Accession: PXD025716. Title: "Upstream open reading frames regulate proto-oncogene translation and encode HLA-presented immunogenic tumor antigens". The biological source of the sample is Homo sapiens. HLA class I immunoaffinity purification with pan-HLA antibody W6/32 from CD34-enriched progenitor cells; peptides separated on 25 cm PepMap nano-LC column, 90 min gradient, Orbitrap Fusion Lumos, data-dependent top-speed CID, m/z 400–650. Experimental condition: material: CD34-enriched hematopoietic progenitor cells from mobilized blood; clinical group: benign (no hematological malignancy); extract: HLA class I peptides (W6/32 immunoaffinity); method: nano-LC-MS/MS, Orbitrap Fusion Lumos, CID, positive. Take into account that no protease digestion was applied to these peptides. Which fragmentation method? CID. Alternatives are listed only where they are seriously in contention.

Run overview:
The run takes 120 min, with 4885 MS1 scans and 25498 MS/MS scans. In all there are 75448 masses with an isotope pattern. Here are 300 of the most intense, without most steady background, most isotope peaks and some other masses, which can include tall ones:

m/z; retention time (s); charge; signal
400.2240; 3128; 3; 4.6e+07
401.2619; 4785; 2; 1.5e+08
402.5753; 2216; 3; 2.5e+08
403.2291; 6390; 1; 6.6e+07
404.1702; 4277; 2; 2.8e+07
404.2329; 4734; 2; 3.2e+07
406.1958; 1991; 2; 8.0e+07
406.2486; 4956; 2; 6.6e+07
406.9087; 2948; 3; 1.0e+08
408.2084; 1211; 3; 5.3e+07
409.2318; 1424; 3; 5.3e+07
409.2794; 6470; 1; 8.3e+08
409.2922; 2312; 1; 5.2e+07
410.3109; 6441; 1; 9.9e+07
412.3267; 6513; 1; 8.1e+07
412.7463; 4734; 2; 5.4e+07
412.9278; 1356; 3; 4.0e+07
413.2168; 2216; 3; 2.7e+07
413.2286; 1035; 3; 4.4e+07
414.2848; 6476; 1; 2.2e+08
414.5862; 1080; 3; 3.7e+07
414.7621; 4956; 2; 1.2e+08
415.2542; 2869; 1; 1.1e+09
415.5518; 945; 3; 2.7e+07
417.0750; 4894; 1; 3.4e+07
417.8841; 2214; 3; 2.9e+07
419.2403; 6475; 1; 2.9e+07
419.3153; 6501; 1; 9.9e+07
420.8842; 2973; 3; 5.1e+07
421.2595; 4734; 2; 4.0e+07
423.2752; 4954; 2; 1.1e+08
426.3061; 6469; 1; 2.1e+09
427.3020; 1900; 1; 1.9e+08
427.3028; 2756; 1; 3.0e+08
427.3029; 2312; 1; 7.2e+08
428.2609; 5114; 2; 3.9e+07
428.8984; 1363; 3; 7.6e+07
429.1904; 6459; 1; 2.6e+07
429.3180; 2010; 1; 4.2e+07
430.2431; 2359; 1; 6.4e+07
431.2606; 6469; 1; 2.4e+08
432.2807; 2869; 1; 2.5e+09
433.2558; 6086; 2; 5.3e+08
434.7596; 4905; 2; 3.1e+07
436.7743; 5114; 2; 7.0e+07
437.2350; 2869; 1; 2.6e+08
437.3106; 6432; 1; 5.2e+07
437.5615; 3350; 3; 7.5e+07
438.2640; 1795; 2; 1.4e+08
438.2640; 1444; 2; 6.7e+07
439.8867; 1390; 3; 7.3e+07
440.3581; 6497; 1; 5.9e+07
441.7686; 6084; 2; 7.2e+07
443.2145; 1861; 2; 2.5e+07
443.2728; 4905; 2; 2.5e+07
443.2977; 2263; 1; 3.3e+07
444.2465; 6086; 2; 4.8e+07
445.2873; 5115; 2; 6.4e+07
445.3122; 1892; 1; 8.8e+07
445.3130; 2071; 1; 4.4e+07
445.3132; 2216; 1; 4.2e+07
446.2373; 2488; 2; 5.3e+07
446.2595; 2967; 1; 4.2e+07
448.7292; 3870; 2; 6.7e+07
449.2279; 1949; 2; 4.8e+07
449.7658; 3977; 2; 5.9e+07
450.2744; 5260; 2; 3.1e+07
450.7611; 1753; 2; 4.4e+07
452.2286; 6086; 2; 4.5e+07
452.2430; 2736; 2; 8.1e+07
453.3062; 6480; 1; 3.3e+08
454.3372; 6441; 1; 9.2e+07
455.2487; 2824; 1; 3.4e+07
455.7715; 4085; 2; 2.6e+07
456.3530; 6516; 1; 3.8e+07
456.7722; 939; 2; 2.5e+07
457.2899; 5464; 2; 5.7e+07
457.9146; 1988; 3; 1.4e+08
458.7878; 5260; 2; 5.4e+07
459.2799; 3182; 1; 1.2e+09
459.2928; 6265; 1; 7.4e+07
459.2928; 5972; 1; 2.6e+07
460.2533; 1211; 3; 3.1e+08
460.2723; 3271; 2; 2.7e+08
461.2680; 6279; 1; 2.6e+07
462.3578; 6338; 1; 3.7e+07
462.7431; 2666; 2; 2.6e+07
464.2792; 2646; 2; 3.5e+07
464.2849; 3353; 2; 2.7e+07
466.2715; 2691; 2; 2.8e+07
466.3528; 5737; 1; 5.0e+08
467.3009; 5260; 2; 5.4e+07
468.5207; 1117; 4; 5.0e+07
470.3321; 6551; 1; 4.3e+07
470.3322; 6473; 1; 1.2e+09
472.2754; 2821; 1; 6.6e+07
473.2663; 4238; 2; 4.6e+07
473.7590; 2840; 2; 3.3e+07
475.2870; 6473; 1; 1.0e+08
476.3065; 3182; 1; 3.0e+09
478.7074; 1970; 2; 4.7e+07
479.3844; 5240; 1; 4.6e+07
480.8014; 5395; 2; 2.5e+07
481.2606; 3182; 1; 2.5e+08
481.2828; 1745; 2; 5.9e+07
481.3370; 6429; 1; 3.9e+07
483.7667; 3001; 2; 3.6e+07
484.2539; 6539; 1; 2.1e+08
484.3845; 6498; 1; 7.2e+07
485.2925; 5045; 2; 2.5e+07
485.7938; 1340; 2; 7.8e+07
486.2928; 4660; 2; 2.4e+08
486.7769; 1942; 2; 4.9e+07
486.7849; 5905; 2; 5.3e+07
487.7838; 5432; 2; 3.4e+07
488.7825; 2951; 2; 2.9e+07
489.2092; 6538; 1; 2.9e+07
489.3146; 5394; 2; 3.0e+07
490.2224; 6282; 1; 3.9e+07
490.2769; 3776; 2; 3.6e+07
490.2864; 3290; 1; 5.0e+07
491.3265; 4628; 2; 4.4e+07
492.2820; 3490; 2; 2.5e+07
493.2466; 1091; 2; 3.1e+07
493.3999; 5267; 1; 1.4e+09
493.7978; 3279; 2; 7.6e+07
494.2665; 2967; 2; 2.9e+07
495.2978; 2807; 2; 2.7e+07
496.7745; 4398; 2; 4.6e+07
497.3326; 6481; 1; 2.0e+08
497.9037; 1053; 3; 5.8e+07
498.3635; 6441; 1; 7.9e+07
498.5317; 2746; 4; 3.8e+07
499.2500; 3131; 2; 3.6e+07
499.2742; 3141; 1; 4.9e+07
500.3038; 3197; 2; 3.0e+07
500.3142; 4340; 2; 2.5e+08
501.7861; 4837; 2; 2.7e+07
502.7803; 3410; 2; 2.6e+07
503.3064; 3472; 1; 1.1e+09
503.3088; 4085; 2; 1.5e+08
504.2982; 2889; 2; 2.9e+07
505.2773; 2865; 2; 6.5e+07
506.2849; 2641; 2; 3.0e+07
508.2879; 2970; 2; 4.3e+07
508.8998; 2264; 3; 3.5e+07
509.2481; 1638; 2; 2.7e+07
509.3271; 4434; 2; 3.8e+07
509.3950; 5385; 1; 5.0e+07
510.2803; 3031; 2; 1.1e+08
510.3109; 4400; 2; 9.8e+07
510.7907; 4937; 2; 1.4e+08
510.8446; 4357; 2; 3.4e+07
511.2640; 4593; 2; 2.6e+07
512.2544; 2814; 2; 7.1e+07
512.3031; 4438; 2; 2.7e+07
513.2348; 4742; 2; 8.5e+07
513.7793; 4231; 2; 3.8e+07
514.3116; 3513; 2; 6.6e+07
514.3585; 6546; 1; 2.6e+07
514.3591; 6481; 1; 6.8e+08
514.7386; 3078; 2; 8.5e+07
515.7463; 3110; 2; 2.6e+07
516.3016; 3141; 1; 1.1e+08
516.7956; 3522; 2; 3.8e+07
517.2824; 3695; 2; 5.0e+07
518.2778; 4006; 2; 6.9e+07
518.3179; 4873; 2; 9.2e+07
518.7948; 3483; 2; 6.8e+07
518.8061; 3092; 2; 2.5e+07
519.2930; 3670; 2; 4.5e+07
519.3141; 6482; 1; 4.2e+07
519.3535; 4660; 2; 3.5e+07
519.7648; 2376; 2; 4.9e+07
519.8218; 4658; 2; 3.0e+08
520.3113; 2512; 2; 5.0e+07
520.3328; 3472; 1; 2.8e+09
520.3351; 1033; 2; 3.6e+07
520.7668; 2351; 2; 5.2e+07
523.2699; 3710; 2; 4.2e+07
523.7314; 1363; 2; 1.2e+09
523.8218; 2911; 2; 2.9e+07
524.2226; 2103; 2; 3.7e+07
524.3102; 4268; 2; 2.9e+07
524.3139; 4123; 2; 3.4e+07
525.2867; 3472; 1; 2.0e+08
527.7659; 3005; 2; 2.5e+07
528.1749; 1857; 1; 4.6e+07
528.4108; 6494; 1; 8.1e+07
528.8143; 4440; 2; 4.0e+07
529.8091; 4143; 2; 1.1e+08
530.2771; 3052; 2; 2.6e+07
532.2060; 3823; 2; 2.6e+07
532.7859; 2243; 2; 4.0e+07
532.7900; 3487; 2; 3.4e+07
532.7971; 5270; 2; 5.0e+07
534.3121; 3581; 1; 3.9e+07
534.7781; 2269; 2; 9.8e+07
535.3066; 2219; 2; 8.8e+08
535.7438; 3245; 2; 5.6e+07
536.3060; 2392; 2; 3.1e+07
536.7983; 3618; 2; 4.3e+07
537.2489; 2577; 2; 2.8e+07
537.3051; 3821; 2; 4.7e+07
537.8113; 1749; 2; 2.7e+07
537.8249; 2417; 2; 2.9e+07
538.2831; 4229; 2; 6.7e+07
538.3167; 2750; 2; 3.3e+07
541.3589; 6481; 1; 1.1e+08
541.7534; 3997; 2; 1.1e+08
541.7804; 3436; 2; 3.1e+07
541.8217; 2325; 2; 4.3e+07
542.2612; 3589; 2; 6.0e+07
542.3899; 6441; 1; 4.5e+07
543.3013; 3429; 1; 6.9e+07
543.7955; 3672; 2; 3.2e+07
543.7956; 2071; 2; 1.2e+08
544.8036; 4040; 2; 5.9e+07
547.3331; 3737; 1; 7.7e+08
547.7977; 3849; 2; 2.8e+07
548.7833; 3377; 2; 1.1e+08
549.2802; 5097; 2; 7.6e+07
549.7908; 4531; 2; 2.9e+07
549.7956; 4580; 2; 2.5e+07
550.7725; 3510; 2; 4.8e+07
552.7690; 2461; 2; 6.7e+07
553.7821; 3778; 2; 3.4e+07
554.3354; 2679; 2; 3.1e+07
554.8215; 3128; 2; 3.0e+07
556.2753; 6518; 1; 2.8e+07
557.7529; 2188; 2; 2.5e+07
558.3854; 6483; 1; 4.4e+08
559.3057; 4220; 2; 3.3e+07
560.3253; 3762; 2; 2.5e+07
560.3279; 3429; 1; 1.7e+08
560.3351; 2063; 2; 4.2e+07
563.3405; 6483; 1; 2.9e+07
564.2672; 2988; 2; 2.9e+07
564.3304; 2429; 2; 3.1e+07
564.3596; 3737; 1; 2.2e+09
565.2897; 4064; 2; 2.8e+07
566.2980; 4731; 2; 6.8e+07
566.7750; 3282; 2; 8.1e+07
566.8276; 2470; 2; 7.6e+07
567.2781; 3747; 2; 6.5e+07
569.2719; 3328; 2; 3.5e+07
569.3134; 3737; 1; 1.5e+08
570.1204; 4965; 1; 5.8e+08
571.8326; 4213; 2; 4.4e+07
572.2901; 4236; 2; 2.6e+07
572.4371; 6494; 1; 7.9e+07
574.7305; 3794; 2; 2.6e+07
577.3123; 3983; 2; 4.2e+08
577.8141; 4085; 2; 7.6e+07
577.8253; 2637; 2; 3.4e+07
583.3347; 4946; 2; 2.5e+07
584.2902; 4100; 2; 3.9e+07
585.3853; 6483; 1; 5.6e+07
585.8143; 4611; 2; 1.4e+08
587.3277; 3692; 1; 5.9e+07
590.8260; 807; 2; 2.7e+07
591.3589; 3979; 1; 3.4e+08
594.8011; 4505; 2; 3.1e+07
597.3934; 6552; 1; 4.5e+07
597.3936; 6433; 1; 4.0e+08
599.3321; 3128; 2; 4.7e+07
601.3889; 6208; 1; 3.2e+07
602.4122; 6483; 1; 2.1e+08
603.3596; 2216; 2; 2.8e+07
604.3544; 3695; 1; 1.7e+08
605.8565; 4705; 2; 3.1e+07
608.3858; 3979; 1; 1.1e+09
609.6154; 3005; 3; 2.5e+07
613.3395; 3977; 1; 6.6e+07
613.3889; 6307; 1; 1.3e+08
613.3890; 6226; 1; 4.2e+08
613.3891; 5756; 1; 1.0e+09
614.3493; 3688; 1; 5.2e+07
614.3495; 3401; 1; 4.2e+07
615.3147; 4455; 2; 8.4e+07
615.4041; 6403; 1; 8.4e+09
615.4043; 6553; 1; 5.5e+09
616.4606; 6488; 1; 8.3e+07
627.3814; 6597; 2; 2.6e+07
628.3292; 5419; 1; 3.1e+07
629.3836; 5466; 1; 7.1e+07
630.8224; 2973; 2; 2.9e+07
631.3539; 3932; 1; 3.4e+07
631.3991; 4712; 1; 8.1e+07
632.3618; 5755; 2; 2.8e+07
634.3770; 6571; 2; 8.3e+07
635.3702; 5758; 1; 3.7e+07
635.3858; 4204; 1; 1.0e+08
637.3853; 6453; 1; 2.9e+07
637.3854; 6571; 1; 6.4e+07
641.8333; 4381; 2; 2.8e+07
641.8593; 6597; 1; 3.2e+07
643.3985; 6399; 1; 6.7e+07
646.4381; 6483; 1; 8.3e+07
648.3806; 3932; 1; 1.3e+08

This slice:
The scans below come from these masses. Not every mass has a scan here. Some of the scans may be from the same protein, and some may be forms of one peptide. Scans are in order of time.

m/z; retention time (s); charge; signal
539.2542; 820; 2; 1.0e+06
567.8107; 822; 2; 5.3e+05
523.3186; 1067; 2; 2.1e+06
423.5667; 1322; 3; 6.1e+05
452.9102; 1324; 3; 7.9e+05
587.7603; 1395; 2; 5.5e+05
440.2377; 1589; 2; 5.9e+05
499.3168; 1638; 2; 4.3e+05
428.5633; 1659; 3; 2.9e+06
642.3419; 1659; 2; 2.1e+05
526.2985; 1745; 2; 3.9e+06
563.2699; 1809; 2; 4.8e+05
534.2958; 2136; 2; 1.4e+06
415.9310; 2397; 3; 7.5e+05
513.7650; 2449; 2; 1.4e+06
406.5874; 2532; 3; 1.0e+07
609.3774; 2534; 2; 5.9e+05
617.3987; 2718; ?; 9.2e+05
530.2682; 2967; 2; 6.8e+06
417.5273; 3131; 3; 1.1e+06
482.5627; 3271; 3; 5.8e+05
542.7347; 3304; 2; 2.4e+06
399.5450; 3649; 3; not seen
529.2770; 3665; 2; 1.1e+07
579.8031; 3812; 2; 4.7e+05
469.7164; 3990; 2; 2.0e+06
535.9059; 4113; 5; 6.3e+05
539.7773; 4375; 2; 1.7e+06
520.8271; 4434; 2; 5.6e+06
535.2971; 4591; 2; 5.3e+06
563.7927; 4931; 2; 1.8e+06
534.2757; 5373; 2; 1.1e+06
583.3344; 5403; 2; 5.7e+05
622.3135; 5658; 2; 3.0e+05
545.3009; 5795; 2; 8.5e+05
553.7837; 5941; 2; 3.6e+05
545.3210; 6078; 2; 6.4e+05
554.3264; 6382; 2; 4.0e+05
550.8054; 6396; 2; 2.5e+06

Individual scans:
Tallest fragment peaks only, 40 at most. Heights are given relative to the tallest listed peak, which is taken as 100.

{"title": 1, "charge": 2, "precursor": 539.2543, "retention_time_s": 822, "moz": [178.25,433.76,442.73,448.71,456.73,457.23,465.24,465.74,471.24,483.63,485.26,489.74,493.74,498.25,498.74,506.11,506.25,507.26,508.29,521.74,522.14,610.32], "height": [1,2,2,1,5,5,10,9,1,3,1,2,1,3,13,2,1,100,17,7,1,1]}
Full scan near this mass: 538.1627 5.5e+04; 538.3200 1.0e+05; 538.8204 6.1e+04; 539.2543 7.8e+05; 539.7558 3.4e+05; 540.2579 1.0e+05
What it could be:
* RRGAWGNNM(+15.99) [uncertain]
Peak identities: 456.73: b8^2+, 610.32: b5-17, 507.26: p-64^2+

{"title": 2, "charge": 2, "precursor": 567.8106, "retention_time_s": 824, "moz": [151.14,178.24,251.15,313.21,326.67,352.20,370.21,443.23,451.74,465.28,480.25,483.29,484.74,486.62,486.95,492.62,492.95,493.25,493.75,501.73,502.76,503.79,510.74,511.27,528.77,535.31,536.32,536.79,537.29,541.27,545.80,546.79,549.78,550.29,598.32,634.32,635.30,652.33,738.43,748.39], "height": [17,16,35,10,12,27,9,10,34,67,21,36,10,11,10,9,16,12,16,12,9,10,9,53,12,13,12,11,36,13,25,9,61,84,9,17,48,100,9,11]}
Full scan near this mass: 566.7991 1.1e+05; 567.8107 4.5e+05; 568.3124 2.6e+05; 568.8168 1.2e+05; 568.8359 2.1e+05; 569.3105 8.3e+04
What it could be:
* RRSHDLHTL [secure]
Peak identities: 370.21: y3, 483.29: y4, 598.32: y5, 313.21: b2, 652.33: b5, 326.67: b5^2+, 451.74: b7^2+, 352.20: y3-18, 465.28: y4-18, 634.32: b5-18, 635.30: b5-17, 748.39: b6-17, 443.23: b7-17^2+, 493.25: b8-18^2+, 493.75: b8-17^2+, 251.15: internal LH

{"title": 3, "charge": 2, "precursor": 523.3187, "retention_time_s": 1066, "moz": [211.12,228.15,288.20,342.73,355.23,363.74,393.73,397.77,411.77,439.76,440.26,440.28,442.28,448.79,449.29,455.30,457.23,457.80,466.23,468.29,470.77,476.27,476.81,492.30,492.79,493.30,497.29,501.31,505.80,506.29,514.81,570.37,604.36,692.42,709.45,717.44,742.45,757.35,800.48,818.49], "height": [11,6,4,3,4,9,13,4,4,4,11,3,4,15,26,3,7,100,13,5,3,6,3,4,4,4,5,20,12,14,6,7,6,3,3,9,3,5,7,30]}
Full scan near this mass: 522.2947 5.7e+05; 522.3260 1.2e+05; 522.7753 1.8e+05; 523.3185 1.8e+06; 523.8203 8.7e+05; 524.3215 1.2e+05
What it could be:
* ARTLKRLGM [secure]
Peak identities: 476.27: y4, 604.36: y5, 717.44: y6, 818.49: y7, 228.15: b2, 442.28: b4, 570.37: b5, 363.74: b6^2+, 448.79: b8^2+, 800.48: y7-18, 211.12: b2-17, 709.45: b6-17, 355.23: b6-17^2+, 411.77: b7-17^2+, 440.28: b8-17^2+, 514.81: p-17^2+

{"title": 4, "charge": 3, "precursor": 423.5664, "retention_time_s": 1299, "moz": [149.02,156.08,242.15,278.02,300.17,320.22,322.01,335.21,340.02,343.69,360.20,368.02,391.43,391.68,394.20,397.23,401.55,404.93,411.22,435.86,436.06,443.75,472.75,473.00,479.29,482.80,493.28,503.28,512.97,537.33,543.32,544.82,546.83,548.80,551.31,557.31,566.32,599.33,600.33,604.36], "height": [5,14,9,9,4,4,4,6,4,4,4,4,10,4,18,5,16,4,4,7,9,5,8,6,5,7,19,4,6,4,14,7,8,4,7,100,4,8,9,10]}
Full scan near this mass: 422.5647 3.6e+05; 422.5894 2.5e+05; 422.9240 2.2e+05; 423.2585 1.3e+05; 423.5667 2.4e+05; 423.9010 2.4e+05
What it could be:
* RRFPETVVQH [probable]
Peak identities: 156.08: y1, 343.69: b5^2+, 443.75: b7^2+, 493.28: b8^2+, 557.31: b9^2+, 548.80: b9-17^2+

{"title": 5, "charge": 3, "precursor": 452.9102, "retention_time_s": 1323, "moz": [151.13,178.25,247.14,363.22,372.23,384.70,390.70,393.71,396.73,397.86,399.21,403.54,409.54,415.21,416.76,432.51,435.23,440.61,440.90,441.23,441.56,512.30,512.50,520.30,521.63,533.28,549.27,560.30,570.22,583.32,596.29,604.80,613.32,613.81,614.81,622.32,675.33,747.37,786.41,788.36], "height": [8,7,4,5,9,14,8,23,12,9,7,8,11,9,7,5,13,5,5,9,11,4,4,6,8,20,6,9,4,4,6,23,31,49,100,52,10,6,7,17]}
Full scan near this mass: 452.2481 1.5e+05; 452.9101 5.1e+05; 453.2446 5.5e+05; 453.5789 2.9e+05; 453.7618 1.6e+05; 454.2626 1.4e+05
What it could be:
* KYYKVDENGKI [secure]
Peak identities: 560.30: y5, 675.33: y6, 533.28: y9^2+, 614.81: y10^2+, 583.32: b4, 399.21: b6^2+, 549.27: b9^2+, 613.32: b10^2+, 390.70: b6-17^2+, 604.80: b10-17^2+

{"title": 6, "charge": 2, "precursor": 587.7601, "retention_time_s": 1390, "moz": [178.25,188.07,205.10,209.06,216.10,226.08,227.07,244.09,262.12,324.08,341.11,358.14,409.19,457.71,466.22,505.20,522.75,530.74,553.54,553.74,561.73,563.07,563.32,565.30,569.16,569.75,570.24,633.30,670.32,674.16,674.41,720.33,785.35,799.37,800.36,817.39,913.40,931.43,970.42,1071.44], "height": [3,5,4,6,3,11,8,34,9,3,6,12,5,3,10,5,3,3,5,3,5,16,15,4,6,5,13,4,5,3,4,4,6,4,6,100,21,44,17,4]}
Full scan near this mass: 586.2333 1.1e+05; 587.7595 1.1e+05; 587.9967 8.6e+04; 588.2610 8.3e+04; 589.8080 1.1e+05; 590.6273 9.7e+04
What it could be:
* NENPSKDQGW [secure]
Peak identities: 205.10: y1, 262.12: y2, 505.20: y4, 633.30: y5, 720.33: y6, 817.39: y7, 409.19: y7^2+, 931.43: y8, 466.22: y8^2+, 530.74: y9^2+, 244.09: b2, 358.14: b3, 670.32: b6, 785.35: b7, 913.40: b8, 970.42: b9, 799.37: y7-18, 800.36: y7-17, 457.71: y8-17^2+, 226.08: b2-18, 227.07: b2-17, 341.11: b3-17, 216.10: a2

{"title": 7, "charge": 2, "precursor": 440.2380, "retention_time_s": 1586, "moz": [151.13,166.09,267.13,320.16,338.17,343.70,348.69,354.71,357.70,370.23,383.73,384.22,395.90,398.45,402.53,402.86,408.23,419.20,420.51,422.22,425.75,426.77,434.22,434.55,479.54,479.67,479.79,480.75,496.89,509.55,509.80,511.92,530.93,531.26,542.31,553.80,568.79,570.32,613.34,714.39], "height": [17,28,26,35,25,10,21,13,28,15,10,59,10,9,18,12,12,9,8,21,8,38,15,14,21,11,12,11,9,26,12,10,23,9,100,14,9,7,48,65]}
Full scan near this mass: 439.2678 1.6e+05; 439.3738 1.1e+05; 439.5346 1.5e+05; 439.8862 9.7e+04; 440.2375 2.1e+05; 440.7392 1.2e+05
What it could be:
* ARSAGVATF [favoured]
* TGRGGLATF [outside chance]
Peak identities under the best match: 166.09: y1, 267.13: y2, 338.17: y3, 542.31: b6, 613.34: b7, 714.39: b8, 357.70: b8^2+, 320.16: y3-18, 348.69: b8-18^2+

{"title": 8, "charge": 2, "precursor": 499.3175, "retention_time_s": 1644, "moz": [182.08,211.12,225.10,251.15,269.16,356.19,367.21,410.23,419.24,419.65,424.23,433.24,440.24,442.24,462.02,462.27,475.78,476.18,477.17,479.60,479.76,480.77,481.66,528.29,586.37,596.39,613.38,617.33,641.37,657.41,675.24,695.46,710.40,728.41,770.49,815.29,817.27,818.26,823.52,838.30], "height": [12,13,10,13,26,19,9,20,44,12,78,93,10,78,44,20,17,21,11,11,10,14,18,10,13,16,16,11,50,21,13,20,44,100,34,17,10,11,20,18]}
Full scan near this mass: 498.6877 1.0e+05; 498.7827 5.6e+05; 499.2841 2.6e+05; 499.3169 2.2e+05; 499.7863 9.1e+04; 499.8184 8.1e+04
What it could be:
* ARLAALVQR [probable]
Peak identities: 586.37: y5, 657.41: y6, 770.49: y7, 596.39: b6, 695.46: b7, 823.52: b8, 211.12: b2-17
Likely co-fragmented peptide: GRLSNISHL, charge 2, m/z 498.78; its peaks: 269.16: y2, 356.19: y3, 528.29: b5, 641.37: b6, 728.41: b7

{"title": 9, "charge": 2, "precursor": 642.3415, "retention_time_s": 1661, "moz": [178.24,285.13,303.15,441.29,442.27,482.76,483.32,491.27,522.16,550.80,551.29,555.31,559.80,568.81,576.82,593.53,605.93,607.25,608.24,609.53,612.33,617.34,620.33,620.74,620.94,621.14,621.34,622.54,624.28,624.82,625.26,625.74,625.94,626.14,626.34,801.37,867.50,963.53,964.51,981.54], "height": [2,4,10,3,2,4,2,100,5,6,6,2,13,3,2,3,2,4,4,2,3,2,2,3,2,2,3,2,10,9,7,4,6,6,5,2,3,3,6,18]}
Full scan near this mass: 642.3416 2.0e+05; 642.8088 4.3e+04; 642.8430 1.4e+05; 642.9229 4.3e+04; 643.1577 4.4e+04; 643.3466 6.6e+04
What it could be:
* GRIRHVFDHF [probable]
Peak identities: 303.15: y2, 801.37: y6, 483.32: b4, 981.54: b8, 491.27: b8^2+, 559.80: b9^2+, 285.13: y2-18, 963.53: b8-18, 964.51: b8-17, 482.76: b8-17^2+, 550.80: b9-18^2+, 551.29: b9-17^2+

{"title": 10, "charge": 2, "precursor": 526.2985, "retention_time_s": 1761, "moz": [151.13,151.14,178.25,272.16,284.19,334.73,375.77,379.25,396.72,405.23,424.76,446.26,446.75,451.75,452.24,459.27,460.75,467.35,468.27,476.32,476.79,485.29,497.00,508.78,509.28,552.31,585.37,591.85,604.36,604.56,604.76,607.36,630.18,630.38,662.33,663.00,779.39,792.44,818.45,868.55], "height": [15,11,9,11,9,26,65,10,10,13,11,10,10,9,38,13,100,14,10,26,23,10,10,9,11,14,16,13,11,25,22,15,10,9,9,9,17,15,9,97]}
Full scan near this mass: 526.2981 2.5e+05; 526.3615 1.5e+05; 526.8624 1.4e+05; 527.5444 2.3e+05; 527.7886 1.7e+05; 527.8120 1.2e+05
What it could be:
* KLHDINAQL [secure]
Peak identities: 379.25: b3, 607.36: b5, 792.44: b7, 396.72: b7^2+, 460.75: b8^2+, 451.75: b8-18^2+, 452.24: b8-17^2+

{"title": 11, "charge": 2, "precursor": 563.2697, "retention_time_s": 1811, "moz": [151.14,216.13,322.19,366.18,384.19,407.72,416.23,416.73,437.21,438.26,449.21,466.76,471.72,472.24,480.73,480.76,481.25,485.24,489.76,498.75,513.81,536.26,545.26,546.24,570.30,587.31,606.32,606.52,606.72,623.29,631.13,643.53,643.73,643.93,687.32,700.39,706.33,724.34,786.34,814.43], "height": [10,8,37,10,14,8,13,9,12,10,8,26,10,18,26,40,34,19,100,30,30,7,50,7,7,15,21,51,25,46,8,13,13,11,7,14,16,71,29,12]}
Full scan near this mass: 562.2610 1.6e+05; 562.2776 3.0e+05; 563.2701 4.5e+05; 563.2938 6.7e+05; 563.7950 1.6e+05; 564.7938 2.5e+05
What it could be:
* EGSKTWDRF [secure]
Peak identities: 322.19: y2, 437.21: y3, 623.29: y4, 724.34: y5, 498.75: y8^2+, 480.73: b8^2+, 706.33: y5-18, 384.19: b4-18, 485.24: b5-18, 786.34: b7-18, 471.72: b8-18^2+, 416.23: internal KTW

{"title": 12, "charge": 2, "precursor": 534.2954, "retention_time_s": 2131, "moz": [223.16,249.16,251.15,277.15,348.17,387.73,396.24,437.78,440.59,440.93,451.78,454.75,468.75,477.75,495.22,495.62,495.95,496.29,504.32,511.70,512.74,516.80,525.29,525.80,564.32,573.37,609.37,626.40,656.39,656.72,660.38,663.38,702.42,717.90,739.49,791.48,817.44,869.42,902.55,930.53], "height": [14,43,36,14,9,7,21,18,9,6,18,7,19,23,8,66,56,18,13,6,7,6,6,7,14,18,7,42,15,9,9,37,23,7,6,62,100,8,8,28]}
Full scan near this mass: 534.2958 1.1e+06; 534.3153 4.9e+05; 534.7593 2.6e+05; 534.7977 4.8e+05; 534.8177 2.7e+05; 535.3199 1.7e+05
What it could be:
* HLDEARTLL [secure]
Peak identities: 573.37: y5, 702.42: y6, 817.44: y7, 930.53: y8, 251.15: b2, 495.22: b4, 468.75: b8^2+, 348.17: b3-18, 223.16: a2, 525.29: p-18^2+, 525.80: p-18^2+ 13C
Likely co-fragmented peptide: YLKVKGNVF, charge 2, m/z 534.32; its peaks: 277.15: b2, 504.32: b4, 564.32: y5, 663.38: y6, 791.48: y7, 902.55: b8

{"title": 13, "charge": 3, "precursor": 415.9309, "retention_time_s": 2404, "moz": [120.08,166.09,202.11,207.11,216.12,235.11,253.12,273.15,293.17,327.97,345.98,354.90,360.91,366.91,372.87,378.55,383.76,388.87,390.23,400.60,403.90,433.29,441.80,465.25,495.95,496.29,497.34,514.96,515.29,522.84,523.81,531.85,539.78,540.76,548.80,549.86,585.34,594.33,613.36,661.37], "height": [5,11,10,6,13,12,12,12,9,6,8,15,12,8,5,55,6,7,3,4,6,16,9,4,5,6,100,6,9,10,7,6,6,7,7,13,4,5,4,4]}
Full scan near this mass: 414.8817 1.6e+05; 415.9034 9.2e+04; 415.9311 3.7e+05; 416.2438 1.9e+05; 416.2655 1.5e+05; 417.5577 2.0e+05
What it could be:
* RRINLLVKSF [probable]
Peak identities: 166.09: y1, 253.12: y2, 383.76: b6^2+, 433.29: b7^2+, 497.34: b8^2+, 235.11: y2-18, 531.85: b9-18^2+, 120.08: imm F

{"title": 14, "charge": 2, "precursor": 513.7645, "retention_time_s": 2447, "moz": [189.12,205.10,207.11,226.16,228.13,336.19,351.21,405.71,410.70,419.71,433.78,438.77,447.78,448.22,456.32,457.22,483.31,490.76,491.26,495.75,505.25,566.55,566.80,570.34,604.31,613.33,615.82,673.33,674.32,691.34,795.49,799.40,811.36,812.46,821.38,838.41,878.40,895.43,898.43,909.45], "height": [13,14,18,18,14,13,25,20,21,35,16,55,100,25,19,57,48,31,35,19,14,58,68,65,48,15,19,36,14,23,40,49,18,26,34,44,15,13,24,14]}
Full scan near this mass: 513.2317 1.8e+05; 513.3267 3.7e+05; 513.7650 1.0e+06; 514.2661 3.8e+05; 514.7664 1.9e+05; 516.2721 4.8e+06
What it could be:
* KRMGMSFGL [secure]
Peak identities: 189.12: y2, 336.19: y3, 898.43: y8, 604.31: b5, 691.34: b6, 838.41: b7, 419.71: b7^2+, 895.43: b8, 448.22: b8^2+, 673.33: b6-18, 674.32: b6-17, 821.38: b7-17, 410.70: b7-18^2+, 878.40: b8-17, 505.25: p-17^2+

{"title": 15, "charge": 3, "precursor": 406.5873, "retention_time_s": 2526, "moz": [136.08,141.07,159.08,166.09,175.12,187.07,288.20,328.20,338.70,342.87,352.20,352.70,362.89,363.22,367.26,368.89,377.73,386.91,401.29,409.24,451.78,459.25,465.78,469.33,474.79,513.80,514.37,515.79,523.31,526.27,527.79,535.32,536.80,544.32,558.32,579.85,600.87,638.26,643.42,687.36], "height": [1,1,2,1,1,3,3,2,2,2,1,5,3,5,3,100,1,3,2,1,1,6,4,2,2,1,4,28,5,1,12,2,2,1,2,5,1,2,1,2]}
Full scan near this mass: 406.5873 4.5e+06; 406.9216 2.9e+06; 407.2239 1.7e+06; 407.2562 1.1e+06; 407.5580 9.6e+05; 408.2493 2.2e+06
What it could be:
* RRVYEILRL [probable]
Peak identities: 288.20: y2, 401.29: y3, 514.37: y4, 643.42: y5, 352.70: b5^2+, 409.24: b6^2+, 465.78: b7^2+, 558.32: b4-17, 687.36: b5-17, 535.32: b8-17^2+, 136.08: imm Y

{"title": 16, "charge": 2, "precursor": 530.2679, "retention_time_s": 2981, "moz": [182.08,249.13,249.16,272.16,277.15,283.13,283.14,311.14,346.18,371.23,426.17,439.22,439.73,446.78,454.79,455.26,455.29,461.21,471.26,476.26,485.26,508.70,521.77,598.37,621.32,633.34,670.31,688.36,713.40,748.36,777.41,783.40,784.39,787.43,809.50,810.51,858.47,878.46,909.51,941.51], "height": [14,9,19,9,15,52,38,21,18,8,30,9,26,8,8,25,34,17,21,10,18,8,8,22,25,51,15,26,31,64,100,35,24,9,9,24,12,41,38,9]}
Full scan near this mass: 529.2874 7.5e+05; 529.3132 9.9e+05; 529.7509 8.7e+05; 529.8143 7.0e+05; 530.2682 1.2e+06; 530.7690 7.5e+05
What it could be:
* GRYMIGVTY [probable]
Peak identities: 182.08: y1, 283.13: y2, 439.22: y4, 621.32: b5, 777.41: b7, 878.46: b8, 439.73: b8^2+, 371.23: internal IGVT
Likely co-fragmented peptide: SRLQIDPVM, charge 2, m/z 529.79; its peaks: 249.13: y2, 346.18: y3, 461.21: y4, 598.37: b5, 713.40: b6

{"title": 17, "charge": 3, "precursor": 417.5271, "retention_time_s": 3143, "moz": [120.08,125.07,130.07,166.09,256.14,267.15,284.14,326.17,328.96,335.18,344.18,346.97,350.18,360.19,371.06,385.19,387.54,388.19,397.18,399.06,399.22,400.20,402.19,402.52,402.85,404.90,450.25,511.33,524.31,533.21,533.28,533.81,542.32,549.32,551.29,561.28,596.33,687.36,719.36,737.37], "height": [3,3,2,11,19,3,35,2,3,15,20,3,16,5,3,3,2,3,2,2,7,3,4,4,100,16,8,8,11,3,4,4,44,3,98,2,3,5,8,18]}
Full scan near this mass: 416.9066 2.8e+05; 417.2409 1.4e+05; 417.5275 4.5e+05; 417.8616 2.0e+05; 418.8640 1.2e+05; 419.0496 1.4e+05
What it could be: no reliable match

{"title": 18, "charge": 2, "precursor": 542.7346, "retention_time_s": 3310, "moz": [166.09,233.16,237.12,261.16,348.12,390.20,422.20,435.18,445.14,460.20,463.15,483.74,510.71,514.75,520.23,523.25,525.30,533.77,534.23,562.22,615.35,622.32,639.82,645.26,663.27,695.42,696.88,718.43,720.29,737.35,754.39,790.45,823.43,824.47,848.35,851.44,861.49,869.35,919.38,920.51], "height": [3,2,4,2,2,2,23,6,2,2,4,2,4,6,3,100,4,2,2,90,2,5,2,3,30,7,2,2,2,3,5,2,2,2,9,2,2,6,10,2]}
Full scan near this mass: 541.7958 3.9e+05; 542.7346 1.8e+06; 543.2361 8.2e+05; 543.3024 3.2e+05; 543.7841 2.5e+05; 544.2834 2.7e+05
What it could be:
* SEMDVTGQAF [secure]
Peak identities: 166.09: y1, 237.12: y2, 422.20: y4, 523.25: y5, 622.32: y6, 737.35: y7, 348.12: b3, 463.15: b4, 562.22: b5, 663.27: b6, 720.29: b7, 848.35: b8, 919.38: b9, 445.14: b4-18, 645.26: b6-18, 534.23: p-17^2+

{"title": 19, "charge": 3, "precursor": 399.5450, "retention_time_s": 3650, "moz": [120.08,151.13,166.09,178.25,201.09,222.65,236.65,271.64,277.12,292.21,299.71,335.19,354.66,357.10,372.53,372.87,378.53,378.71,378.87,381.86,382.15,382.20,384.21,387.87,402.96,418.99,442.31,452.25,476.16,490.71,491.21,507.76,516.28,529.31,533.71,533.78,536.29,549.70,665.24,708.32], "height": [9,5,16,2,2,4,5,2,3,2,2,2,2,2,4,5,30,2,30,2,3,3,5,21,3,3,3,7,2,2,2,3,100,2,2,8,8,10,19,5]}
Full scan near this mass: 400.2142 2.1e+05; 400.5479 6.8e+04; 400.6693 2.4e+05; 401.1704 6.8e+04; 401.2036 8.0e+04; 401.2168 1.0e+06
What it could be:
* TRLTFHFQF [secure]
Peak identities: 166.09: y1, 236.65: b4^2+, 378.71: b6^2+, 452.25: b7^2+, 516.28: b8^2+, 277.12: y2-17, 708.32: y5-17, 354.66: y5-17^2+, 507.76: b8-17^2+, 120.08: imm F

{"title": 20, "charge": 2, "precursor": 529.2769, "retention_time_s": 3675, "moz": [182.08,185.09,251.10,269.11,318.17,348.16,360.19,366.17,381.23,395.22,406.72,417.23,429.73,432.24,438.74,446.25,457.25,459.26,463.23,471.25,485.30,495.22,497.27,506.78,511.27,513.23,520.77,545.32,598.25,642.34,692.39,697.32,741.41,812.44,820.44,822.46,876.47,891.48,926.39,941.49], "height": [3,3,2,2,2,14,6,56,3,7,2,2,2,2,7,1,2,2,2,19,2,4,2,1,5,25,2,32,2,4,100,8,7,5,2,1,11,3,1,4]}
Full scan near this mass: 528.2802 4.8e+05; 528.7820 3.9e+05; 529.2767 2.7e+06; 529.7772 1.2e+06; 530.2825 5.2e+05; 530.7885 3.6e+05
What it could be:
* GRAFIFPSY [secure]
Peak identities: 182.08: y1, 269.11: y2, 366.17: y3, 513.23: y4, 432.24: b4, 545.32: b5, 692.39: b6, 395.22: b7^2+, 876.47: b8, 438.74: b8^2+, 251.10: y2-18, 348.16: y3-18, 495.22: y4-18, 429.73: b8-18^2+, 185.09: internal PS

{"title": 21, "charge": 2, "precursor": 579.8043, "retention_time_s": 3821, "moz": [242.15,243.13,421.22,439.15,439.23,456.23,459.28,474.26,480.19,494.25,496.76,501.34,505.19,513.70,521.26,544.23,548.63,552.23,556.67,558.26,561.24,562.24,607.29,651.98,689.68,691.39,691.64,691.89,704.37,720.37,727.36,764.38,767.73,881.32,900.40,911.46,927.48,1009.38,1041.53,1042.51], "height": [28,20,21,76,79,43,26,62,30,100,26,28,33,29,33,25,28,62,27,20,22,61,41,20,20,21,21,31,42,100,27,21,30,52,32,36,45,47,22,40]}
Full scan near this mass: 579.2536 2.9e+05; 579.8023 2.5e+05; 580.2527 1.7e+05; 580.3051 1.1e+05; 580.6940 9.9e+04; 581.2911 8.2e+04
What it could be:
* QLLQEDSLNV [probable]
Peak identities: 242.15: b2, 727.36: b6, 927.48: b8, 1041.53: b9
Likely co-fragmented peptide: FQPSFLGM(+15.99)ES, charge 2, m/z 579.76; its peaks: 439.15: y4, 552.23: y5, 607.29: b5, 720.37: b6

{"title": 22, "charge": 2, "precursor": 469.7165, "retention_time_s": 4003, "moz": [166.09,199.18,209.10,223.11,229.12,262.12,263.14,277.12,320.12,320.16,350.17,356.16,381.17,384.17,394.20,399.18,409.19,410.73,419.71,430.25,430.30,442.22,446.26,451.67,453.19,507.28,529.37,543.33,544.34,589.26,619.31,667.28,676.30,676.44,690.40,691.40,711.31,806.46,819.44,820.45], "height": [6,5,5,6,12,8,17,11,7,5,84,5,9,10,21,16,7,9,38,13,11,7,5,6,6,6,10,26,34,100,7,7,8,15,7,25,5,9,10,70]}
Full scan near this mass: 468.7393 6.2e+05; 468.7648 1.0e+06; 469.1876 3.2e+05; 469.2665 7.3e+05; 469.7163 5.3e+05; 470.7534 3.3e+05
What it could be:
* GFDPTASPF [secure]
Peak identities: 166.09: y1, 263.14: y2, 350.17: y3, 619.31: y6, 320.12: b3, 589.26: b6, 676.30: b7
Likely co-fragmented peptide: KMGLIFEV, charge 2, m/z 468.76; its peaks: 394.20: y3, 430.25: b4, 507.28: y4, 543.33: b5, 690.40: b6, 819.44: b7

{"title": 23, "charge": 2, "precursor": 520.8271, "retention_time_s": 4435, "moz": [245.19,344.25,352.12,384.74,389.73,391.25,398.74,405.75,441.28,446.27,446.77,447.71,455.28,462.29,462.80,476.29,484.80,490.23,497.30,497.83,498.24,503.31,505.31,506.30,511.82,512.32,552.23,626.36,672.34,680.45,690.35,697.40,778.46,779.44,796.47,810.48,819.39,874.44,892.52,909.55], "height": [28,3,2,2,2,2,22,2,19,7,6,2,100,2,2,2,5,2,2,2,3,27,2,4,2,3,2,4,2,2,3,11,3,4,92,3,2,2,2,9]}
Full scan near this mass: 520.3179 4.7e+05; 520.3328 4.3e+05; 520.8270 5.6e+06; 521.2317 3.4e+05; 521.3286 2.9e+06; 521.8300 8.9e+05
What it could be:
* QRIDLAVLL [secure]
Peak identities: 245.19: y2, 344.25: y3, 626.36: b5, 697.40: b6, 796.47: b7, 398.74: b7^2+, 909.55: b8, 455.28: b8^2+, 778.46: b7-18, 779.44: b7-17, 389.73: b7-18^2+, 892.52: b8-17, 446.27: b8-18^2+, 446.77: b8-17^2+, 511.82: p-18^2+

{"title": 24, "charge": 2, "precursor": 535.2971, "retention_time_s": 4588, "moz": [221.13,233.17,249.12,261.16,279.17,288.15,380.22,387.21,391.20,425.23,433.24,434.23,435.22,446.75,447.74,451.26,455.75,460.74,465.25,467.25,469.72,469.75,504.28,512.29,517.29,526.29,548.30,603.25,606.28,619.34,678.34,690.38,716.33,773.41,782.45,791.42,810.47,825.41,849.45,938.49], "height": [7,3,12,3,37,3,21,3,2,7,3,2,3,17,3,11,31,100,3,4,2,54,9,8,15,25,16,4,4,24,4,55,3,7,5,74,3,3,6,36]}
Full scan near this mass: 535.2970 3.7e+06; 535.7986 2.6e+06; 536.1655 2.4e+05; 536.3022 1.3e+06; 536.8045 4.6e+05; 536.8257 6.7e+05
What it could be:
* MRFLAATFL [secure]
Peak identities: 279.17: y2, 380.22: y3, 451.26: y4, 782.45: y7, 288.15: b2, 435.22: b3, 548.30: b4, 619.34: b5, 690.38: b6, 791.42: b7, 938.49: b8, 469.75: b8^2+, 261.16: y2-18, 433.24: y4-18, 504.28: y5-18, 773.41: b7-18, 387.21: b7-18^2+, 460.74: b8-18^2+, 526.29: p-18^2+, 221.13: internal TF-28, 249.12: internal TF, 391.20: internal AATF

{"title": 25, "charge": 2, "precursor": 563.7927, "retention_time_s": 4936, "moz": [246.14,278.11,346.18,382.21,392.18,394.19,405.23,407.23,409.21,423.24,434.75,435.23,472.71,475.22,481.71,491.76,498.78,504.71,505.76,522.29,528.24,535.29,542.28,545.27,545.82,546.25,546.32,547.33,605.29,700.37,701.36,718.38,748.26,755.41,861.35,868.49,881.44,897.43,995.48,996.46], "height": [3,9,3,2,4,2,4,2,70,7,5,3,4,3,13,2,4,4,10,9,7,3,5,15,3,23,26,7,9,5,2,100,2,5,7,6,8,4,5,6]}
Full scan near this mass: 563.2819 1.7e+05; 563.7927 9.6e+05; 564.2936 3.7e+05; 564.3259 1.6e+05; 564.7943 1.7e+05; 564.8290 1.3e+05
What it could be:
* PVYTSGIYNI [favoured]
* FQTDLIYNL [outside chance]
Peak identities under the best match: 246.14: y2, 409.21: y3, 522.29: y4, 605.29: b6, 718.38: b7, 881.44: b8, 995.48: b9, 392.18: y3-17, 700.37: b7-18, 278.11: internal YN

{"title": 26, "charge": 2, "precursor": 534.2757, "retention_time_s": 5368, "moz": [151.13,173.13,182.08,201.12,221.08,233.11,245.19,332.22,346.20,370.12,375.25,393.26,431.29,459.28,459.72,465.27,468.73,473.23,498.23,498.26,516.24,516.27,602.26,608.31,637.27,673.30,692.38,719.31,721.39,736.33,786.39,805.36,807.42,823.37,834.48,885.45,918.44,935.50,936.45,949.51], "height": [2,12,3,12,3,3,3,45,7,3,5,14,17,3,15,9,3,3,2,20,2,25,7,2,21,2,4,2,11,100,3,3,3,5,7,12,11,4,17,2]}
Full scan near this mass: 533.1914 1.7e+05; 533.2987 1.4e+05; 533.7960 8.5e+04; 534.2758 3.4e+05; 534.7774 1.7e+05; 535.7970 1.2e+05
What it could be:
* NYMEVVSLL [secure]
Peak identities: 245.19: y2, 332.22: y3, 431.29: y4, 637.27: b5, 736.33: b6, 823.37: b7, 936.45: b8, 935.50: y8-18, 719.31: b6-17, 805.36: b7-18, 918.44: b8-18, 173.13: internal SL-28, 201.12: internal SL

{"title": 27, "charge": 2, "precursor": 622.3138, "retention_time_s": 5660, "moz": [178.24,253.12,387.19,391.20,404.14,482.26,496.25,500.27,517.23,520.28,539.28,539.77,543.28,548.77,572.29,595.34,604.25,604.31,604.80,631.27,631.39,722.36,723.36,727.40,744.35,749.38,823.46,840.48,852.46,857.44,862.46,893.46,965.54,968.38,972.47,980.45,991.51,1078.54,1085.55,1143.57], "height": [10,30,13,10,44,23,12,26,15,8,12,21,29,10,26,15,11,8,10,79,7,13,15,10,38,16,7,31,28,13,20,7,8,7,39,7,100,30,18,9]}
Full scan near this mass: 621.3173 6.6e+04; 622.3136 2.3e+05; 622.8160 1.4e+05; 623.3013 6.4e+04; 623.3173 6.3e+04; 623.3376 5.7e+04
What it could be:
* EYAKEKLESF [probable]
Peak identities: 253.12: y2, 749.38: b6, 862.46: b7, 991.51: b8, 496.25: b8^2+, 1078.54: b9, 539.77: b9^2+, 500.27: internal EKLE

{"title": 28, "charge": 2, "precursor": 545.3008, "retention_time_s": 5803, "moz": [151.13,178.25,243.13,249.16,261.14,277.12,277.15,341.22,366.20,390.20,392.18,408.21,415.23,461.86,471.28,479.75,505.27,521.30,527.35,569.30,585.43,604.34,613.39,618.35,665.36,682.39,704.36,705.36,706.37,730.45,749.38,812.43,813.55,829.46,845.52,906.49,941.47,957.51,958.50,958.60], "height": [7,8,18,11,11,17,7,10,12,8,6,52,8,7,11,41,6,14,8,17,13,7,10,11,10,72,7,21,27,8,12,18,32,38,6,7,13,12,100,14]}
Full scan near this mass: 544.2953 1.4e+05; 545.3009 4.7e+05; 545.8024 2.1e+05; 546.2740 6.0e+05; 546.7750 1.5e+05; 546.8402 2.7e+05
What it could be:
* NLINNIFEL [secure]
Peak identities: 261.14: y2, 408.21: y3, 521.30: y4, 749.38: y6, 341.22: b3, 569.30: b5, 682.39: b6, 829.46: b7, 958.50: b8, 243.13: y2-18, 390.20: y3-18, 665.36: b6-17, 812.43: b7-17, 941.47: b8-17, 277.12: internal FE

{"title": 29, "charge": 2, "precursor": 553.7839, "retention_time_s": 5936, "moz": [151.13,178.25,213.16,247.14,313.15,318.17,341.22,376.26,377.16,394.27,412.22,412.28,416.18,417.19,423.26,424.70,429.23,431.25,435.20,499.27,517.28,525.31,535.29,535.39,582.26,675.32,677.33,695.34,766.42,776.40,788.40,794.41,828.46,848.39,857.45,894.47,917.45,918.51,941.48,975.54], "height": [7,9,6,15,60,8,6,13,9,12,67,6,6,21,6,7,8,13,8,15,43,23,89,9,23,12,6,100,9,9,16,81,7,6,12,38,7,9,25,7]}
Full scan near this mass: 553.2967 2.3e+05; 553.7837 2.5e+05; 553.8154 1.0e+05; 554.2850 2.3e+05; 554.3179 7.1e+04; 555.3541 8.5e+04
What it could be:
* VYSTMLVFF [probable]
* M(+15.99)IFSSLVFF [outside chance]
Peak identities under the best match: 313.15: y2, 412.22: y3, 525.31: y4, 582.26: b5, 695.34: b6, 794.41: b7, 941.48: b8, 677.33: b6-18, 776.40: b7-18, 766.42: a7, 213.16: internal LV, 247.14: internal VF

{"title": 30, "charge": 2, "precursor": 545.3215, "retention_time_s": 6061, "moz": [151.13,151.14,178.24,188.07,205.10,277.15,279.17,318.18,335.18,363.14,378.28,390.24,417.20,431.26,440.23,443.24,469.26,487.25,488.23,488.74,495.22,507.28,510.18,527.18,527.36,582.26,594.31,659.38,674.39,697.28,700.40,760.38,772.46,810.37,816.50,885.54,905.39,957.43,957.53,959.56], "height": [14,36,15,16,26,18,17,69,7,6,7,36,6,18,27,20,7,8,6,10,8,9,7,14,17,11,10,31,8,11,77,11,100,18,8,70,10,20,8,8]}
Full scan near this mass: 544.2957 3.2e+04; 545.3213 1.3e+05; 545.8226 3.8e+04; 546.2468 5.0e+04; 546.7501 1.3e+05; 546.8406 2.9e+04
What it could be:
* IYIPTAILW [secure]
Peak identities: 205.10: y1, 318.18: y2, 431.26: y3, 700.40: y6, 277.15: b2, 390.24: b3, 659.38: b6, 772.46: b7, 885.54: b8

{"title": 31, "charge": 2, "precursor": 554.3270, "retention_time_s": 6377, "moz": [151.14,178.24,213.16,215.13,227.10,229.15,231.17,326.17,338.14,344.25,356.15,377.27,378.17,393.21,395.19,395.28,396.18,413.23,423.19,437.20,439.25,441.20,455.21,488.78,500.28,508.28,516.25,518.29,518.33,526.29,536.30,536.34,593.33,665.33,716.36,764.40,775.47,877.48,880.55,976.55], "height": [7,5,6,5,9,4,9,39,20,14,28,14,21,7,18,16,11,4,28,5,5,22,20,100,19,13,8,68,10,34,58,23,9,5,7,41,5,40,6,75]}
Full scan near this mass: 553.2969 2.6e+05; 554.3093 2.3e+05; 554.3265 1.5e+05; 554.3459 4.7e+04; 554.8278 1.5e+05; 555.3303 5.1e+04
What it could be:
* FLFQEVLVI [probable]
Peak identities: 231.17: y2, 344.25: y3, 665.33: b5, 764.40: b6, 877.48: b7, 976.55: b8, 213.16: y2-18

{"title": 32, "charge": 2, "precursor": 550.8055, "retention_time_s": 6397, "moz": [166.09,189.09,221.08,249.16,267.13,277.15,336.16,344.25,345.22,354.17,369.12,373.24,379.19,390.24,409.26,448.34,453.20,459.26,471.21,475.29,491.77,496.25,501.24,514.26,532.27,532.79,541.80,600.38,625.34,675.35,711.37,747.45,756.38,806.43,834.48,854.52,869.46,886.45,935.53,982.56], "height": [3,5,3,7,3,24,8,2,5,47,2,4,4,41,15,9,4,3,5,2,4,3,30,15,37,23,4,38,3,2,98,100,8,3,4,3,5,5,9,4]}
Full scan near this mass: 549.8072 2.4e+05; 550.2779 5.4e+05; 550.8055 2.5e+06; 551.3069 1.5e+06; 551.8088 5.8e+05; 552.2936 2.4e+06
What it could be:
* LYIPIFSTF [secure]
Peak identities: 166.09: y1, 267.13: y2, 354.17: y3, 501.24: y4, 711.37: y6, 277.15: b2, 390.24: b3, 600.38: b5, 747.45: b6, 834.48: b7, 935.53: b8, 336.16: y3-18, 249.16: a2, 541.80: p-18^2+, 189.09: internal ST

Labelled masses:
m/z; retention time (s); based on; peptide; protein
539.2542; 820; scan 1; RRGAWGNNM(+15.99) (uncertain); FLI1, if the peptide is right
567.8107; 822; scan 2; RRSHDLHTL; ACAP1
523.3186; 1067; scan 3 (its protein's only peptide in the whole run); ARTLKRLGM; LYZ (rests on one peptide)
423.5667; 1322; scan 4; RRFPETVVQH; INTS10
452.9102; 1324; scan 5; KYYKVDENGKI; RPS27A
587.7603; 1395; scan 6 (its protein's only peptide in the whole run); NENPSKDQGW; TNRC6B (rests on one peptide)
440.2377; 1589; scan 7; ARSAGVATF (uncertain); DPP8, if the peptide is right
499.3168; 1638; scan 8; ARLAALVQR; CCDC85B
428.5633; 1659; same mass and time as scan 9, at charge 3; GRIRHVFDHF; TNFAIP8L2
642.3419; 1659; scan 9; GRIRHVFDHF; TNFAIP8L2
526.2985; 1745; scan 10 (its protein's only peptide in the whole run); KLHDINAQL; AP1B1 (rests on one peptide)
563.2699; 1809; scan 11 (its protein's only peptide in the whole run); EGSKTWDRF; RPS20 (rests on one peptide)
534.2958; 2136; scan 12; HLDEARTLL; RNF20
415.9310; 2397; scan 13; RRINLLVKSF; THOC7
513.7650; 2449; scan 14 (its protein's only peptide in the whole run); KRMGMSFGL; TFDP2 (rests on one peptide)
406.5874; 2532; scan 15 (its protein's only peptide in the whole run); RRVYEILRL; HAT1 (rests on one peptide)
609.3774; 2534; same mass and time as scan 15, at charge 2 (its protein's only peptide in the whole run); RRVYEILRL; HAT1 (rests on one peptide)
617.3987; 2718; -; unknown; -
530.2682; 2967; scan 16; GRYMIGVTY; FLNB
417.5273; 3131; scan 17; unknown; -
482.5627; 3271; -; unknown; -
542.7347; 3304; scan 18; SEMDVTGQAF; RNF20 (or a close relative)
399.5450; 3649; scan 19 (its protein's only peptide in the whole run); TRLTFHFQF; SULT1C4 (rests on one peptide)
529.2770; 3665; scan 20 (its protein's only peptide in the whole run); GRAFIFPSY; ZNF564 (rests on one peptide)
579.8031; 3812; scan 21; QLLQEDSLNV; PSME2
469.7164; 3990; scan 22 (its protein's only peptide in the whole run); GFDPTASPF; ZC3H4 (rests on one peptide)
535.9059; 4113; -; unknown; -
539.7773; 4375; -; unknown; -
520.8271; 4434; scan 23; QRIDLAVLL; UBAP2L
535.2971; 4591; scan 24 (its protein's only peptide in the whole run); MRFLAATFL; NPC2 (rests on one peptide)
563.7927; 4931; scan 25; PVYTSGIYNI (uncertain); -
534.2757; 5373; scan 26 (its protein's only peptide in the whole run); NYMEVVSLL; GPD2 (rests on one peptide)
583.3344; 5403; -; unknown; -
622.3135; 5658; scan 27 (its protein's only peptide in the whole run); EYAKEKLESF; PCMTD1 (rests on one peptide)
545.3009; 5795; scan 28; NLINNIFEL; LNPEP
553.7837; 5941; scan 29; VYSTMLVFF; INTS10
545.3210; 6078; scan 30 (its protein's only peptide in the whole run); IYIPTAILW; YIPF1 (rests on one peptide)
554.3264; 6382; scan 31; FLFQEVLVI; ARHGEF3
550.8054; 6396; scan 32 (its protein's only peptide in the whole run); LYIPIFSTF; MTMR12 (rests on one peptide)

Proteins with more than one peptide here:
- Scans 4 and 29: 2 peptides of Integrator complex subunit 10 (INTS10, Q9NVR2). These scans cover residues 137-146 and 311-319 of its 710 residues.
- Scans 12 and 18: 2 peptides of E3 ubiquitin-protein ligase BRE1A (RNF20, Q5VTR2). These scans cover residues 401-409 and 730-739 of its 975 residues. 1 of the peptides could also come from a close relative.